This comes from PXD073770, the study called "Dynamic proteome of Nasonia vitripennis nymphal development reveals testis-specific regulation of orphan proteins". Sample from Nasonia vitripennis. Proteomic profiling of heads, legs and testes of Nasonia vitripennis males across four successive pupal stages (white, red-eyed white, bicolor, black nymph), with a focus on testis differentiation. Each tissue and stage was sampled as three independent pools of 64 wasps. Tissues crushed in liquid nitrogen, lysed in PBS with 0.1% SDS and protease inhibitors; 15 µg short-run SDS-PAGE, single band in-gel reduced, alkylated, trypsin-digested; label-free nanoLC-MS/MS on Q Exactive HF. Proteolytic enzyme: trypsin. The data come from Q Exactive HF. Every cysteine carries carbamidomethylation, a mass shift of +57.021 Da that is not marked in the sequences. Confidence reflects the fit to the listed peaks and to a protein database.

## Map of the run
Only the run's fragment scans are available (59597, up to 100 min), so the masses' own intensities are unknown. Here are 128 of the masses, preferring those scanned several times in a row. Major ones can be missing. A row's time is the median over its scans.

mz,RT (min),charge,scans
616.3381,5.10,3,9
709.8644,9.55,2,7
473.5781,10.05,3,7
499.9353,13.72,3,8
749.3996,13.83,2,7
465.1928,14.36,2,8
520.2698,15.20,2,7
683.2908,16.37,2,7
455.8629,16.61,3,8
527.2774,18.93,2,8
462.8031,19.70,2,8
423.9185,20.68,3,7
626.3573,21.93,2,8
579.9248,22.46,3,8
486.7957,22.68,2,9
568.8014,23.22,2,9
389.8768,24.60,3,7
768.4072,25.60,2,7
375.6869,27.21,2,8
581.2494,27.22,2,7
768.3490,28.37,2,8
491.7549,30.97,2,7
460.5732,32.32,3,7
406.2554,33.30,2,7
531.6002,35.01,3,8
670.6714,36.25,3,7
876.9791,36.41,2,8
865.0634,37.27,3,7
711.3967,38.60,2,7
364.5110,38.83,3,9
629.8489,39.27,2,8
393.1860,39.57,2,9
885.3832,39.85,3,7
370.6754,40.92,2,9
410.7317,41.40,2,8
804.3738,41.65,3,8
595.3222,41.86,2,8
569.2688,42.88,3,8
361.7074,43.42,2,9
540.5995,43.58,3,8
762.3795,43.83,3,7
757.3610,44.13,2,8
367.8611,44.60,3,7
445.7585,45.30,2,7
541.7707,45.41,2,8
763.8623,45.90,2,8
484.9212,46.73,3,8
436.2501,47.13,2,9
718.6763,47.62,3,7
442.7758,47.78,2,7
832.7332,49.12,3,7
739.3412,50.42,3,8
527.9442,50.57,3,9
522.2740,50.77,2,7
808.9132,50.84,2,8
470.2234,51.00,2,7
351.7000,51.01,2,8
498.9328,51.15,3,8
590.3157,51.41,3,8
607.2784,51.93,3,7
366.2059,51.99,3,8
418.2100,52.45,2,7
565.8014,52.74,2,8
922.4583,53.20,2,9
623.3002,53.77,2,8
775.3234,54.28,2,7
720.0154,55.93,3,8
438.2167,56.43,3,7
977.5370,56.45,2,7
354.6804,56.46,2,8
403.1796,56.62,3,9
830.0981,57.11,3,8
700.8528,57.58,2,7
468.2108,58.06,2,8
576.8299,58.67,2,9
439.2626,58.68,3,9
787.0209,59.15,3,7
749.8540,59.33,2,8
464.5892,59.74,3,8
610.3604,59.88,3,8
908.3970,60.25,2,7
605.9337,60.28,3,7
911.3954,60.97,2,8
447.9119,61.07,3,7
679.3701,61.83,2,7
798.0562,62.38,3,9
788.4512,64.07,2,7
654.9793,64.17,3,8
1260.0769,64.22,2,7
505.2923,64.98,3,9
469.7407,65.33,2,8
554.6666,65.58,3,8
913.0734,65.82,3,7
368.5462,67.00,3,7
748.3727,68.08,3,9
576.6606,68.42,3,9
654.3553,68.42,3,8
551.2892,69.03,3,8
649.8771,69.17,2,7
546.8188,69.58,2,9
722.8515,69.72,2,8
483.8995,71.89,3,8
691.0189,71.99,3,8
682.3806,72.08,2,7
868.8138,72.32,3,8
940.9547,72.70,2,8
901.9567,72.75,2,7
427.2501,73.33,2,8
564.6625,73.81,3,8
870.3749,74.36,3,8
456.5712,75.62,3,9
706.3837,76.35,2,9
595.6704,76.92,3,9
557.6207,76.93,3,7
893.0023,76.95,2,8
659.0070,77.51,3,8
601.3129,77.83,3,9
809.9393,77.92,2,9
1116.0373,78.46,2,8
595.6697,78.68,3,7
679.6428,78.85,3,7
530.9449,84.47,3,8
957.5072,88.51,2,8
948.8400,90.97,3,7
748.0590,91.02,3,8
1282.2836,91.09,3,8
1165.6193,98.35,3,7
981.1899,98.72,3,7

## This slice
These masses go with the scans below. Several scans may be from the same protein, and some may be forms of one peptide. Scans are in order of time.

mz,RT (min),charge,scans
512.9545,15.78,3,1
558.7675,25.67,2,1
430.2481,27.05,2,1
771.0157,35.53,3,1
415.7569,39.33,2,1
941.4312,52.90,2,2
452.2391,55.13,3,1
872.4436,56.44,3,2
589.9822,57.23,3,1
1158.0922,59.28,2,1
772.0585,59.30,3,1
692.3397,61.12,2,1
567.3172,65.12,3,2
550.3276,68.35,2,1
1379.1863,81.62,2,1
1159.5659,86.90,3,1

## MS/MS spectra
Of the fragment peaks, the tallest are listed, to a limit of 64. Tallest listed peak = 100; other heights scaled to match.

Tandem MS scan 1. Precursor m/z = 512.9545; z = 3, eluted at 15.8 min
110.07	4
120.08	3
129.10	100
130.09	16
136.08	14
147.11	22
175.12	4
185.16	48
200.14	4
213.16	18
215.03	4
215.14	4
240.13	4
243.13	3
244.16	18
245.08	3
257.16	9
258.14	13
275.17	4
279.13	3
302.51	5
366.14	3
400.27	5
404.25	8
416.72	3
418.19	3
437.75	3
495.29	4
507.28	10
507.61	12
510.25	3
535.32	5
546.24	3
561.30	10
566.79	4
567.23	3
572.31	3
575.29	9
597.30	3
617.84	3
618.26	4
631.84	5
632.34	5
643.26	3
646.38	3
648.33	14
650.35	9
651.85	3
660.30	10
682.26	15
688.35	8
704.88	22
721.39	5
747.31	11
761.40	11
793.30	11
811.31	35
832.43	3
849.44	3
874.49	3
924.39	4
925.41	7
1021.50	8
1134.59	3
Fragment ions:
147.11	y1
275.17	y2
648.33	y10^2
704.88	y11^2
575.29	b9^2
631.84	b10^2
129.10	y1-H2O
130.09	y1-NH3
257.16	y2-H2O
258.14	y2-NH3
510.25	b8-NH3^2
566.79	b9-NH3^2
507.28	precursor-NH3^3
110.07	immonium H
507.61	precursor-NH3^3+i
632.34	b10^2+i
Matches: {"KLEEERHNLIQK": 0.90}

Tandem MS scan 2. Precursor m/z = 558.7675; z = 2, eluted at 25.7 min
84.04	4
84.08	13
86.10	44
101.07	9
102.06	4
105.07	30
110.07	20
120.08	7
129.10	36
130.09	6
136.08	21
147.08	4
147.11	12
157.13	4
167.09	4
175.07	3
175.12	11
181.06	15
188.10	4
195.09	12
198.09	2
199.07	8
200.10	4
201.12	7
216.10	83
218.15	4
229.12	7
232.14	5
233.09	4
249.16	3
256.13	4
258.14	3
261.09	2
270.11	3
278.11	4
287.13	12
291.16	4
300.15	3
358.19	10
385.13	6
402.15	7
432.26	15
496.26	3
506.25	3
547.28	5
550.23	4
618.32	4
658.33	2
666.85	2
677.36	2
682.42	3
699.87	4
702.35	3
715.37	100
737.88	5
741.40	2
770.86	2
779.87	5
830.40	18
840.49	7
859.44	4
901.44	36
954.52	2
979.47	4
Fragment ions:
175.12	y1
232.14	y2
432.26	y4
547.28	y5
618.32	y6
715.37	y7
358.19	y7^2
830.40	y8
901.44	y9
216.10	b2
287.13	b3
402.15	b4
506.25	y10-H2O^2
198.09	b2-H2O
199.07	b2-NH3
270.11	b3-NH3
385.13	b4-NH3
188.10	a2
200.10	internal-QA
201.12	internal-SI
258.14	internal-SIG
84.04	immonium Q-NH3
86.10	immonium L/I
101.07	immonium Q
Matches: {"SQADPADSIGR": 0.99}

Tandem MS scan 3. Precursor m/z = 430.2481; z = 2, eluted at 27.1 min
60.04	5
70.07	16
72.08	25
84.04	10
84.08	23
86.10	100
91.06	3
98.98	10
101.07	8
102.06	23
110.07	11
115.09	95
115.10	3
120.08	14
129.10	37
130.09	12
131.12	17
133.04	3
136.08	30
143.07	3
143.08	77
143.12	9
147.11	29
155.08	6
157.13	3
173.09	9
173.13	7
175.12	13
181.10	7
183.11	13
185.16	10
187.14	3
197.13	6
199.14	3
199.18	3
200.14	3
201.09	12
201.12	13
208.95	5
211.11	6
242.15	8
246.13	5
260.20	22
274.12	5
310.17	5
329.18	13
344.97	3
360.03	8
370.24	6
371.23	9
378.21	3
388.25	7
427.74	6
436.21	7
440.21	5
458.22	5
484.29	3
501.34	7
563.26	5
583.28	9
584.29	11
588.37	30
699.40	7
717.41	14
Fragment ions:
147.11	y1
260.20	y2
388.25	y3
501.34	y4
588.37	y5
717.41	y6
143.08	b2
129.10	y1-H2O
130.09	y1-NH3
370.24	y3-H2O
371.23	y3-NH3
699.40	y6-H2O
115.09	a2
173.09	internal-AE-CO
173.13	internal-SL-CO
183.11	internal-SL-H2O
201.09	internal-AE
201.12	internal-SL
242.15	internal-LQ
329.18	internal-SLQ
60.04	immonium S
84.04	immonium E-H2O
84.08	immonium K-NH3
86.10	immonium L/I
101.07	immonium Q
102.06	immonium E
Matches: {"AAESLQIK": 0.99}

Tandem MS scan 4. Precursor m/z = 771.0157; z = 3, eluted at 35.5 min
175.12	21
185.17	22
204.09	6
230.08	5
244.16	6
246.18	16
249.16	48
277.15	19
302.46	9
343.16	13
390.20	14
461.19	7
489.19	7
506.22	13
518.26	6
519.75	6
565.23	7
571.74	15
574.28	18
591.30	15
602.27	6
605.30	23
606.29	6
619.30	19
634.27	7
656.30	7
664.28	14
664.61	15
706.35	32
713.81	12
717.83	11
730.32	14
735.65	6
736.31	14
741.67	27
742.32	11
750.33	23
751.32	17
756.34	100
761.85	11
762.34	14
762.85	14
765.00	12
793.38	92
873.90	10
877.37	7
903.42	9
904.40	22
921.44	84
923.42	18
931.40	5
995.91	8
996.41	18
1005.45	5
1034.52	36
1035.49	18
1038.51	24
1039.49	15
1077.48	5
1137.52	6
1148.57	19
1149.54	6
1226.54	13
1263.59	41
Fragment ions:
175.12	y1
1038.51	y9
519.75	y9^2
1226.54	y11
717.83	y13^2
873.90	y16^2
931.40	y17^2
565.23	b6
877.37	b9
571.74	b12^2
923.42	y8-H2O
996.41	b10-H2O
765.00	precursor-H2O^3
Matches: {"AGPSHDPSQHAGMPSWHIAGDR": 0.60}

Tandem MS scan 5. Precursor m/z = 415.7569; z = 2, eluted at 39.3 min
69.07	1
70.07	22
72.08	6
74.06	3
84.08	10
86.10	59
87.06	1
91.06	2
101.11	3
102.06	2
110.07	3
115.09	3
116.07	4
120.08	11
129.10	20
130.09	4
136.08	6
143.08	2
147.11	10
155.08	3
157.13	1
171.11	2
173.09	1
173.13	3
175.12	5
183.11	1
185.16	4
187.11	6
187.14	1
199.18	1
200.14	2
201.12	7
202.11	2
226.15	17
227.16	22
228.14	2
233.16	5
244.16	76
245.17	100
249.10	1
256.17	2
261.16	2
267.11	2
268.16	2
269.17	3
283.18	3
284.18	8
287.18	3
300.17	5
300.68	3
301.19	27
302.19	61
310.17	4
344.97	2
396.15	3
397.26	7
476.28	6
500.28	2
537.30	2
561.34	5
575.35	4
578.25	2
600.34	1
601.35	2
Fragment ions: nothing assigned
Matches: no peptide assigned

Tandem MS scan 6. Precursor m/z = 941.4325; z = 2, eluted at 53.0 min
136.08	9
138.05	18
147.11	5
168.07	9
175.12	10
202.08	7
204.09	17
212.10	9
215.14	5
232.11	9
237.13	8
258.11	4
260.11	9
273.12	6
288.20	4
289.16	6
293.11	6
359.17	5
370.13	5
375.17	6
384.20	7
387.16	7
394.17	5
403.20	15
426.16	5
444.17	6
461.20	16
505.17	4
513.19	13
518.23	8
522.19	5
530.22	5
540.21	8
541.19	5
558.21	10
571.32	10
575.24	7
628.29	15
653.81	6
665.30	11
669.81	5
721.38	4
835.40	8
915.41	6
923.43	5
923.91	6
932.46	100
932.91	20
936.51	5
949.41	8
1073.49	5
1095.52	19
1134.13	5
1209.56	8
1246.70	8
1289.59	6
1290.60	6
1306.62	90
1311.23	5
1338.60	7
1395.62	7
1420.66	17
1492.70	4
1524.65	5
Fragment ions:
175.12	y1
289.16	y2
403.20	y3
518.23	y4
665.30	y5
835.40	y7
932.46	y8
1095.52	y9
1209.56	y10
1306.62	y11
653.81	y11^2
1420.66	y12
461.20	b5
575.24	b6
949.41	b9
1289.59	y11-NH3
258.11	b3-H2O
444.17	b5-NH3
558.21	b6-NH3
202.08	internal-SN
212.10	internal-NP
273.12	internal-SNA
375.17	internal-PNY
387.16	internal-SNAN
136.08	immonium Y
1290.60	y11-NH3+i
Matches: {"STSNANPNYPGLFDNNR at M+1": 0.99}

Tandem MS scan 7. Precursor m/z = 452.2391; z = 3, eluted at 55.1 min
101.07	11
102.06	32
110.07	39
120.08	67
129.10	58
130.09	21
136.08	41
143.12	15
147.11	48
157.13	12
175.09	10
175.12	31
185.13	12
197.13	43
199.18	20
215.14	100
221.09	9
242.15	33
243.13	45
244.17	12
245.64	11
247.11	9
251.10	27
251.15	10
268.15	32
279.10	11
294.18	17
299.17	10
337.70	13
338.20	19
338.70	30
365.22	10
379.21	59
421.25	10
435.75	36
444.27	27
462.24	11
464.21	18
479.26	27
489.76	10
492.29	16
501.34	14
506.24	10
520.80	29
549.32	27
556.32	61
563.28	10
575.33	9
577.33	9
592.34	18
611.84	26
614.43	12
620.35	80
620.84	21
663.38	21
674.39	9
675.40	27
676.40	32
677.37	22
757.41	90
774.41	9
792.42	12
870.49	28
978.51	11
Fragment ions:
147.11	y1
294.18	y2
365.22	y3
479.26	y4
592.34	y5
663.38	y6
792.42	y7
464.21	b4
563.28	b5
129.10	y1-H2O
130.09	y1-NH3
774.41	y7-H2O
102.06	immonium E
120.08	immonium F
136.08	immonium Y
Matches: {"GKDYVEALNAFK": 0.99}

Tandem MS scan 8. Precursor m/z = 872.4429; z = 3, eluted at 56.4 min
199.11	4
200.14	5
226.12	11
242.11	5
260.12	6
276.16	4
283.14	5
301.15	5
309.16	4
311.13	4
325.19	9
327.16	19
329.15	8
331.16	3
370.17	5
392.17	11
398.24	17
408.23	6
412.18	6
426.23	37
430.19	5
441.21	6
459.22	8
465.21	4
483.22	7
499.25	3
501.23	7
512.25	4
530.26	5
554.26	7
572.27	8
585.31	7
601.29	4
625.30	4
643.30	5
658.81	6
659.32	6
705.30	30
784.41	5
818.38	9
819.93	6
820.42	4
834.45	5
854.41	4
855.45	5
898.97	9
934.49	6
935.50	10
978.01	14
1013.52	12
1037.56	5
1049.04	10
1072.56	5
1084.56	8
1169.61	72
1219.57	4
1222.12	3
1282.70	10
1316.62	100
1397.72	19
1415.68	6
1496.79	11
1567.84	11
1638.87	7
Fragment ions:
276.16	y2
834.45	y8
935.50	y9
1072.56	y10
1169.61	y11
585.31	y11^2
1282.70	y12
1397.72	y13
1496.79	y14
1567.84	y15
784.41	y15^2
1638.87	y16
819.93	y16^2
855.45	y17^2
898.97	y18^2
934.49	y19^2
978.01	y20^2
1013.52	y21^2
1049.04	y22^2
1084.56	y23^2
1222.12	y26^2
260.12	b3
242.11	b3-H2O
329.15	b4-H2O
430.19	b5-H2O
501.23	b6-H2O
572.27	b7-H2O
643.30	b8-H2O
301.15	internal-AAAS
331.16	internal-STAA
Matches: {"TASSTAAASASAAAVDIPHTSSGLTIEK": 0.99}

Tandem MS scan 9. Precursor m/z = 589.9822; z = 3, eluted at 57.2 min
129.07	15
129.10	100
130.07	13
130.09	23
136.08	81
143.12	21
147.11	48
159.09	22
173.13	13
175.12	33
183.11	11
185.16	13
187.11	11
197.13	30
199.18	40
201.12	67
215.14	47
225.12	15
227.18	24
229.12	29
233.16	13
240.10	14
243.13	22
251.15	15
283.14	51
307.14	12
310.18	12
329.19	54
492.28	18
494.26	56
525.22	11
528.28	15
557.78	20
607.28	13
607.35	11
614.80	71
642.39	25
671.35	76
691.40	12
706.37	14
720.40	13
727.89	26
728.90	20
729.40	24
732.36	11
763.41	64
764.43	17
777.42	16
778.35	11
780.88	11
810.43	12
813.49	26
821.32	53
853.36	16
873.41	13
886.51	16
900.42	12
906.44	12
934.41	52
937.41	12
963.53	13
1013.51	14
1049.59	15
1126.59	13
Fragment ions:
175.12	y1
329.19	y3
557.78	y10^2
614.80	y11^2
671.35	y12^2
727.89	y13^2
763.41	y14^2
243.13	b2
225.12	b2-H2O
215.14	a2
Matches: {"ELALLNGTLRENDGPR": 0.90}

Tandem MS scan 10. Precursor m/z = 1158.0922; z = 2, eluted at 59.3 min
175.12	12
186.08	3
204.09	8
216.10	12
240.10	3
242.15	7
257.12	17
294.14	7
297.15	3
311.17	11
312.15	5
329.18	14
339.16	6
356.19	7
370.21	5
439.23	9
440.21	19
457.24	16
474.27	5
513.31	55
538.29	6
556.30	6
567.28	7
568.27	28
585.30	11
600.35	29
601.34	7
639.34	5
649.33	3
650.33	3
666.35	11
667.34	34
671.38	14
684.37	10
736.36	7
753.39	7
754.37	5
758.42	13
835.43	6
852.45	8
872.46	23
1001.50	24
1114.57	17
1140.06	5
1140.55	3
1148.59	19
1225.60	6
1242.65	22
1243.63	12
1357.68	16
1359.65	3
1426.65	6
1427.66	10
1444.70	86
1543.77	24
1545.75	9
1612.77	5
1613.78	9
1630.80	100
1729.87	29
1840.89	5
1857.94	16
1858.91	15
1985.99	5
Fragment ions:
175.12	y1
513.31	y4
600.35	y5
671.38	y6
758.42	y7
872.46	y8
1001.50	y9
1114.57	y10
1242.65	y11
1357.68	y12
1444.70	y13
1543.77	y14
1630.80	y15
1729.87	y16
1985.99	y18
216.10	b2
329.18	b3
457.24	b4
585.30	b5
684.37	b6
1225.60	y11-NH3
1427.66	y13-NH3
1613.78	y15-NH3
1840.89	y17-NH3
311.17	b3-H2O
312.15	b3-NH3
439.23	b4-H2O
440.21	b4-NH3
567.28	b5-H2O
568.27	b5-NH3
666.35	b6-H2O
667.34	b6-NH3
753.39	b7-H2O
754.37	b7-NH3
852.45	b8-H2O
1148.59	precursor-H2O^2
242.15	internal-IQ
257.12	internal-QQ
356.19	internal-QQV
370.21	internal-IQQ
Matches: {"QSIQQVSVSDQLENSASPQLR at M+1": 0.99}

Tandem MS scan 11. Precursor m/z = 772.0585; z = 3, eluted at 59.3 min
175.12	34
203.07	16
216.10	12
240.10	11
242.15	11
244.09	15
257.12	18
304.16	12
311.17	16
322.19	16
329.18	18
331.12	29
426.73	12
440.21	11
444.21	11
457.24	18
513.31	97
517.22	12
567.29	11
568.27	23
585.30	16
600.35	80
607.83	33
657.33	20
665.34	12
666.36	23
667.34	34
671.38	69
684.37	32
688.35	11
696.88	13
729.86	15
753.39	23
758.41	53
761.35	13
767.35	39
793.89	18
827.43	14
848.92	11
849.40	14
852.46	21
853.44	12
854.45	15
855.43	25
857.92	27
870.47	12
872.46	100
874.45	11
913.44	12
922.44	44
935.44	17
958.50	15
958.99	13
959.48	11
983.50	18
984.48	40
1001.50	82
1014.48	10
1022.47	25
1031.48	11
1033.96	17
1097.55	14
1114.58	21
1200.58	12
Fragment ions:
175.12	y1
513.31	y4
600.35	y5
671.38	y6
758.41	y7
872.46	y8
1001.50	y9
1114.58	y10
216.10	b2
329.18	b3
457.24	b4
585.30	b5
684.37	b6
870.47	b8
1200.58	b11
854.45	y8-H2O
855.43	y8-NH3
983.50	y9-H2O
984.48	y9-NH3
1097.55	y10-NH3
311.17	b3-H2O
440.21	b4-NH3
567.29	b5-H2O
568.27	b5-NH3
666.36	b6-H2O
667.34	b6-NH3
753.39	b7-H2O
852.46	b8-H2O
853.44	b8-NH3
203.07	internal-SD
242.15	internal-IQ
244.09	internal-DQ
257.12	internal-QQ
331.12	internal-SDQ
444.21	internal-SDQL
Matches: {"QSIQQVSVSDQLENSASPQLR": 0.99}

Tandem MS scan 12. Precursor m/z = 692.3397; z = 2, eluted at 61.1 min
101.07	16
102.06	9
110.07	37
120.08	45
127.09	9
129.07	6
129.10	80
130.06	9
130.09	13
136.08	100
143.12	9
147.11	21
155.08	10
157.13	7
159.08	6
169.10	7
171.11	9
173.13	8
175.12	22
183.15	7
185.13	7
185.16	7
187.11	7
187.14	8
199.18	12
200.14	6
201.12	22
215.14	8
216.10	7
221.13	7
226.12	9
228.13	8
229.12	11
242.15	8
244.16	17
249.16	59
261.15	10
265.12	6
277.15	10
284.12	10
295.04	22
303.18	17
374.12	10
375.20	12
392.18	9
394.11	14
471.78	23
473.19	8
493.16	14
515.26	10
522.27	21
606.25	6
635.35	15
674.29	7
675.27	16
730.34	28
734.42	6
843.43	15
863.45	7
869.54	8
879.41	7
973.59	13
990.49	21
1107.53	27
Fragment ions:
147.11	y1
261.15	y2
375.20	y3
522.27	y4
635.35	y5
734.42	y6
863.45	y7
1107.53	y9
277.15	b2
392.18	b3
129.10	y1-H2O
130.09	y1-NH3
249.16	a2
374.12	internal-DEE
473.19	internal-DEEV
102.06	immonium E
120.08	immonium F
136.08	immonium Y
Matches: {"YIDEEVIFNNK": 0.90}

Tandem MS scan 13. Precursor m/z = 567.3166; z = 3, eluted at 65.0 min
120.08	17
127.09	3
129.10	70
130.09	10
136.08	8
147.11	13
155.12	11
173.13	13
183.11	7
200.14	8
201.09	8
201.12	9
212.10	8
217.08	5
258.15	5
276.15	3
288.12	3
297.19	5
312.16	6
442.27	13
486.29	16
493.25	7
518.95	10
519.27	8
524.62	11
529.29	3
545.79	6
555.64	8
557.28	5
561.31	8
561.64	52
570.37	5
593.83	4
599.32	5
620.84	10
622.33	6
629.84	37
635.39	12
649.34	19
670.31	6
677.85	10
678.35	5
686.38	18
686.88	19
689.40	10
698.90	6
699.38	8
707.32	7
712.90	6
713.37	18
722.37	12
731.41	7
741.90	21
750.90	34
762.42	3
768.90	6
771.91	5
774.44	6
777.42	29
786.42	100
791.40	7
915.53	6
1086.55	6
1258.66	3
Fragment ions:
147.11	y1
276.15	y2
686.38	y12^2
750.90	y13^2
786.42	y14^2
524.62	y14^3
200.14	b2
712.90	b13^2
777.42	b14^2
129.10	y1-H2O
130.09	y1-NH3
258.15	y2-H2O
741.90	y13-H2O^2
183.11	b2-NH3
312.16	b3-NH3
768.90	b14-NH3^2
561.31	precursor-H2O^3
561.64	precursor-NH3^3
173.13	internal-SL-CO
201.09	internal-AE
201.12	internal-SL
120.08	immonium F
Matches: {"KAEFTLGKSLTFTEK": 0.60}

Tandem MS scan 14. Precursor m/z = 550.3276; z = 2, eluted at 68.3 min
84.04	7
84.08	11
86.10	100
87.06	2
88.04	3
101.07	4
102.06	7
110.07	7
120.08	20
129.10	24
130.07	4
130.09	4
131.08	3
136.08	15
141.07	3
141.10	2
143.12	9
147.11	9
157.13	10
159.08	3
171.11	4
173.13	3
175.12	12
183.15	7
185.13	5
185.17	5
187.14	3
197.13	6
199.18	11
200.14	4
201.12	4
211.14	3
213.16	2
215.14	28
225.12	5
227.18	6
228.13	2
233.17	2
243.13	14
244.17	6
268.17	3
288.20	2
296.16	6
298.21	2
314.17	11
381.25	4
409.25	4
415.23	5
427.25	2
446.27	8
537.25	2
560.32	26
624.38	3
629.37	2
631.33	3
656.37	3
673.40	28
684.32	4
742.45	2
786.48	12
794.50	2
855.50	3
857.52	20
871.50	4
Fragment ions:
175.12	y1
288.20	y2
446.27	y4
560.32	y5
673.40	y6
786.48	y7
857.52	y8
243.13	b2
314.17	b3
427.25	b4
656.37	y6-NH3
225.12	b2-H2O
296.16	b3-H2O
409.25	b4-H2O
102.06	a1
215.14	a2
131.08	internal-GT-CO
141.07	internal-GT-H2O
157.13	internal-LA-CO
159.08	internal-GT
185.13	internal-LA
199.18	internal-LL-CO
200.14	internal-LN-CO
227.18	internal-LL
228.13	internal-LN
298.21	internal-LAL
84.04	immonium E-H2O
86.10	immonium L/I
87.06	immonium N
Matches: {"ELALLNGTLR": 0.99}

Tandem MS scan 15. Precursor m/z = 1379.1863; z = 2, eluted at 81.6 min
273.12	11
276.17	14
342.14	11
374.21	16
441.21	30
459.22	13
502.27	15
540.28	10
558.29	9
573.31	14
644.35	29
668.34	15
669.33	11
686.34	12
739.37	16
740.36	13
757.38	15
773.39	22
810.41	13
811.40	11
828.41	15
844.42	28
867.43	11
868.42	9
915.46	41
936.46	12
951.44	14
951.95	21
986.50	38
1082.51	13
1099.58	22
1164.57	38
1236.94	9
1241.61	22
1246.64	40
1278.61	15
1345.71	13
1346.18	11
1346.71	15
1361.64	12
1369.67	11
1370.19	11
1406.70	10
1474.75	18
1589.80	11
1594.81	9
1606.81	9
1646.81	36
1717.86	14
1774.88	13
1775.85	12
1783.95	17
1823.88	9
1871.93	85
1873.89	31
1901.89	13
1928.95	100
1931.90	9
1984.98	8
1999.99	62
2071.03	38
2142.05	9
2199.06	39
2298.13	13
Fragment ions:
374.21	y3
502.27	y4
573.31	y5
644.35	y6
773.39	y7
844.42	y8
915.46	y9
986.50	y10
1099.58	y11
1246.64	y12
1345.71	y13
1474.75	y14
1589.80	y15
1646.81	y16
1717.86	y17
1774.88	y18
1871.93	y19
936.46	y19^2
1928.95	y20
1999.99	y21
2071.03	y22
2142.05	y23
2199.06	y24
2298.13	y25
273.12	b3
459.22	b5
558.29	b6
686.34	b8
757.38	b9
828.41	b10
342.14	b4-H2O
441.21	b5-H2O
540.28	b6-H2O
668.34	b8-H2O
669.33	b8-NH3
739.37	b9-H2O
740.36	b9-NH3
810.41	b10-H2O
811.40	b10-NH3
867.43	b11-H2O
868.42	b11-NH3
1823.88	b21-H2O
1369.67	precursor-H2O^2
1346.71	y13+i
Matches: {"SNASVVGAAAGPGAGDEVFLAAAEAAQAQR at M+1": 0.99}

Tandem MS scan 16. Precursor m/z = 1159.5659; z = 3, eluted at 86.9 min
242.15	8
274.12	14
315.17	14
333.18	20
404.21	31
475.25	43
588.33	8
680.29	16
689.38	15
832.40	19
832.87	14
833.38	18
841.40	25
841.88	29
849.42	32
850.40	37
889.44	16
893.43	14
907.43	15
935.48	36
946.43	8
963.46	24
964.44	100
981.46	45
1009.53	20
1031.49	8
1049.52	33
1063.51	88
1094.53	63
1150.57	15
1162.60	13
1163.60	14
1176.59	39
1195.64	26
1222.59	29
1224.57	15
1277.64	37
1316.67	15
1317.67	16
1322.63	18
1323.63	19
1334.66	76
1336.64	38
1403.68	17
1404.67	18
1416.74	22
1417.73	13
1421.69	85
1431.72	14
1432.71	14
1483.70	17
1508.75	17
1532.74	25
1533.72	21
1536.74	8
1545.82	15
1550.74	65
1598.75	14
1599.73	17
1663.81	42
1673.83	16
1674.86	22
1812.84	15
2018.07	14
Fragment ions:
333.18	y3
404.21	y4
475.25	y5
588.33	y6
689.38	y7
849.42	y8
964.44	y9
1063.51	y10
1176.59	y11
1277.64	y12
1334.66	y13
1421.69	y14
1550.74	y15
1663.81	y16
680.29	b5
981.46	b8
1094.53	b9
1222.59	b10
1336.64	b11
1483.70	b12
1598.75	b13
850.40	b14^2
1812.84	b15
1150.57	b20^2
1536.74	b27^2
315.17	y3-H2O
832.40	y8-NH3
946.43	y9-H2O
1403.68	y14-H2O
1404.67	y14-NH3
1532.74	y15-H2O
1533.72	y15-NH3
841.40	b14-H2O^2
841.88	b14-NH3^2
242.15	internal-IQ
Matches: {"WNNHQSTIIQNFDTLLESGTLVDCTLAAEGK at M+1": 0.99}

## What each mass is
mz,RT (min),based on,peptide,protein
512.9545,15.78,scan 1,KLEEERHNLIQK,Branchpoint-bridging protein (A0A7M7QAY1)
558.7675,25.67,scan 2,SQADPADSIGR,BTB domain-containing protein (A0A7M7QJ45)
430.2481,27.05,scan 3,AAESLQIK,BTB domain-containing protein (A0A7M7QJ45)
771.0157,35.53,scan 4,AGPSHDPSQHAGMPSWHIAGDR (uncertain),"BTB domain-containing protein (A0A7M7QJ45), if the peptide is right"
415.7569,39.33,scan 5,no label,-
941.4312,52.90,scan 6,STSNANPNYPGLFDNNR at M+1,Branchpoint-bridging protein (A0A7M7QAY1)
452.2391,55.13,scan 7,GKDYVEALNAFK,Elongator complex protein 1 (A0A7M7QTJ8)
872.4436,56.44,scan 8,TASSTAAASASAAAVDIPHTSSGLTIEK,BTB domain-containing protein (A0A7M7QJ45)
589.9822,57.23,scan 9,ELALLNGTLRENDGPR,Branchpoint-bridging protein (A0A7M7QAY1)
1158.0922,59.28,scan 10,QSIQQVSVSDQLENSASPQLR at M+1,BTB domain-containing protein (A0A7M7QJ45)
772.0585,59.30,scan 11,QSIQQVSVSDQLENSASPQLR,BTB domain-containing protein (A0A7M7QJ45)
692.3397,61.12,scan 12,YIDEEVIFNNK,Elongator complex protein 1 (A0A7M7QTJ8)
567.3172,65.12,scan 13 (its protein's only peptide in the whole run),KAEFTLGKSLTFTEK (uncertain),"Uncharacterized protein (A0A7M7G5G1), if the peptide is right (rests on one peptide)"
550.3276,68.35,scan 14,ELALLNGTLR,Branchpoint-bridging protein (A0A7M7QAY1)
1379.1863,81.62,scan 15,SNASVVGAAAGPGAGDEVFLAAAEAAQAQR at M+1,BTB domain-containing protein (A0A7M7QJ45)
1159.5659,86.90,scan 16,WNNHQSTIIQNFDTLLESGTLVDCTLAAEGK at M+1,BTB domain-containing protein (A0A7M7QJ45)

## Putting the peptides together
- Scans 1, 6, 9 and 14: 4 peptides of Branchpoint-bridging protein (A0A7M7QAY1). These scans cover residues 161-172, 303-318 and 409-425 of its 700 residues.
- Scans 2, 3, 8, 10, 11, 15 and 16: 6 peptides of BTB domain-containing protein (A0A7M7QJ45). These scans cover residues 11-41, 106-113, 144-171, 178-198, 256-266 and 353-382 of its 826 residues. Scan 4 may belong here too.
- Scans 7 and 12: 2 peptides of Elongator complex protein 1 (A0A7M7QTJ8). These scans cover residues 57-67 and 995-1006 of its 1321 residues.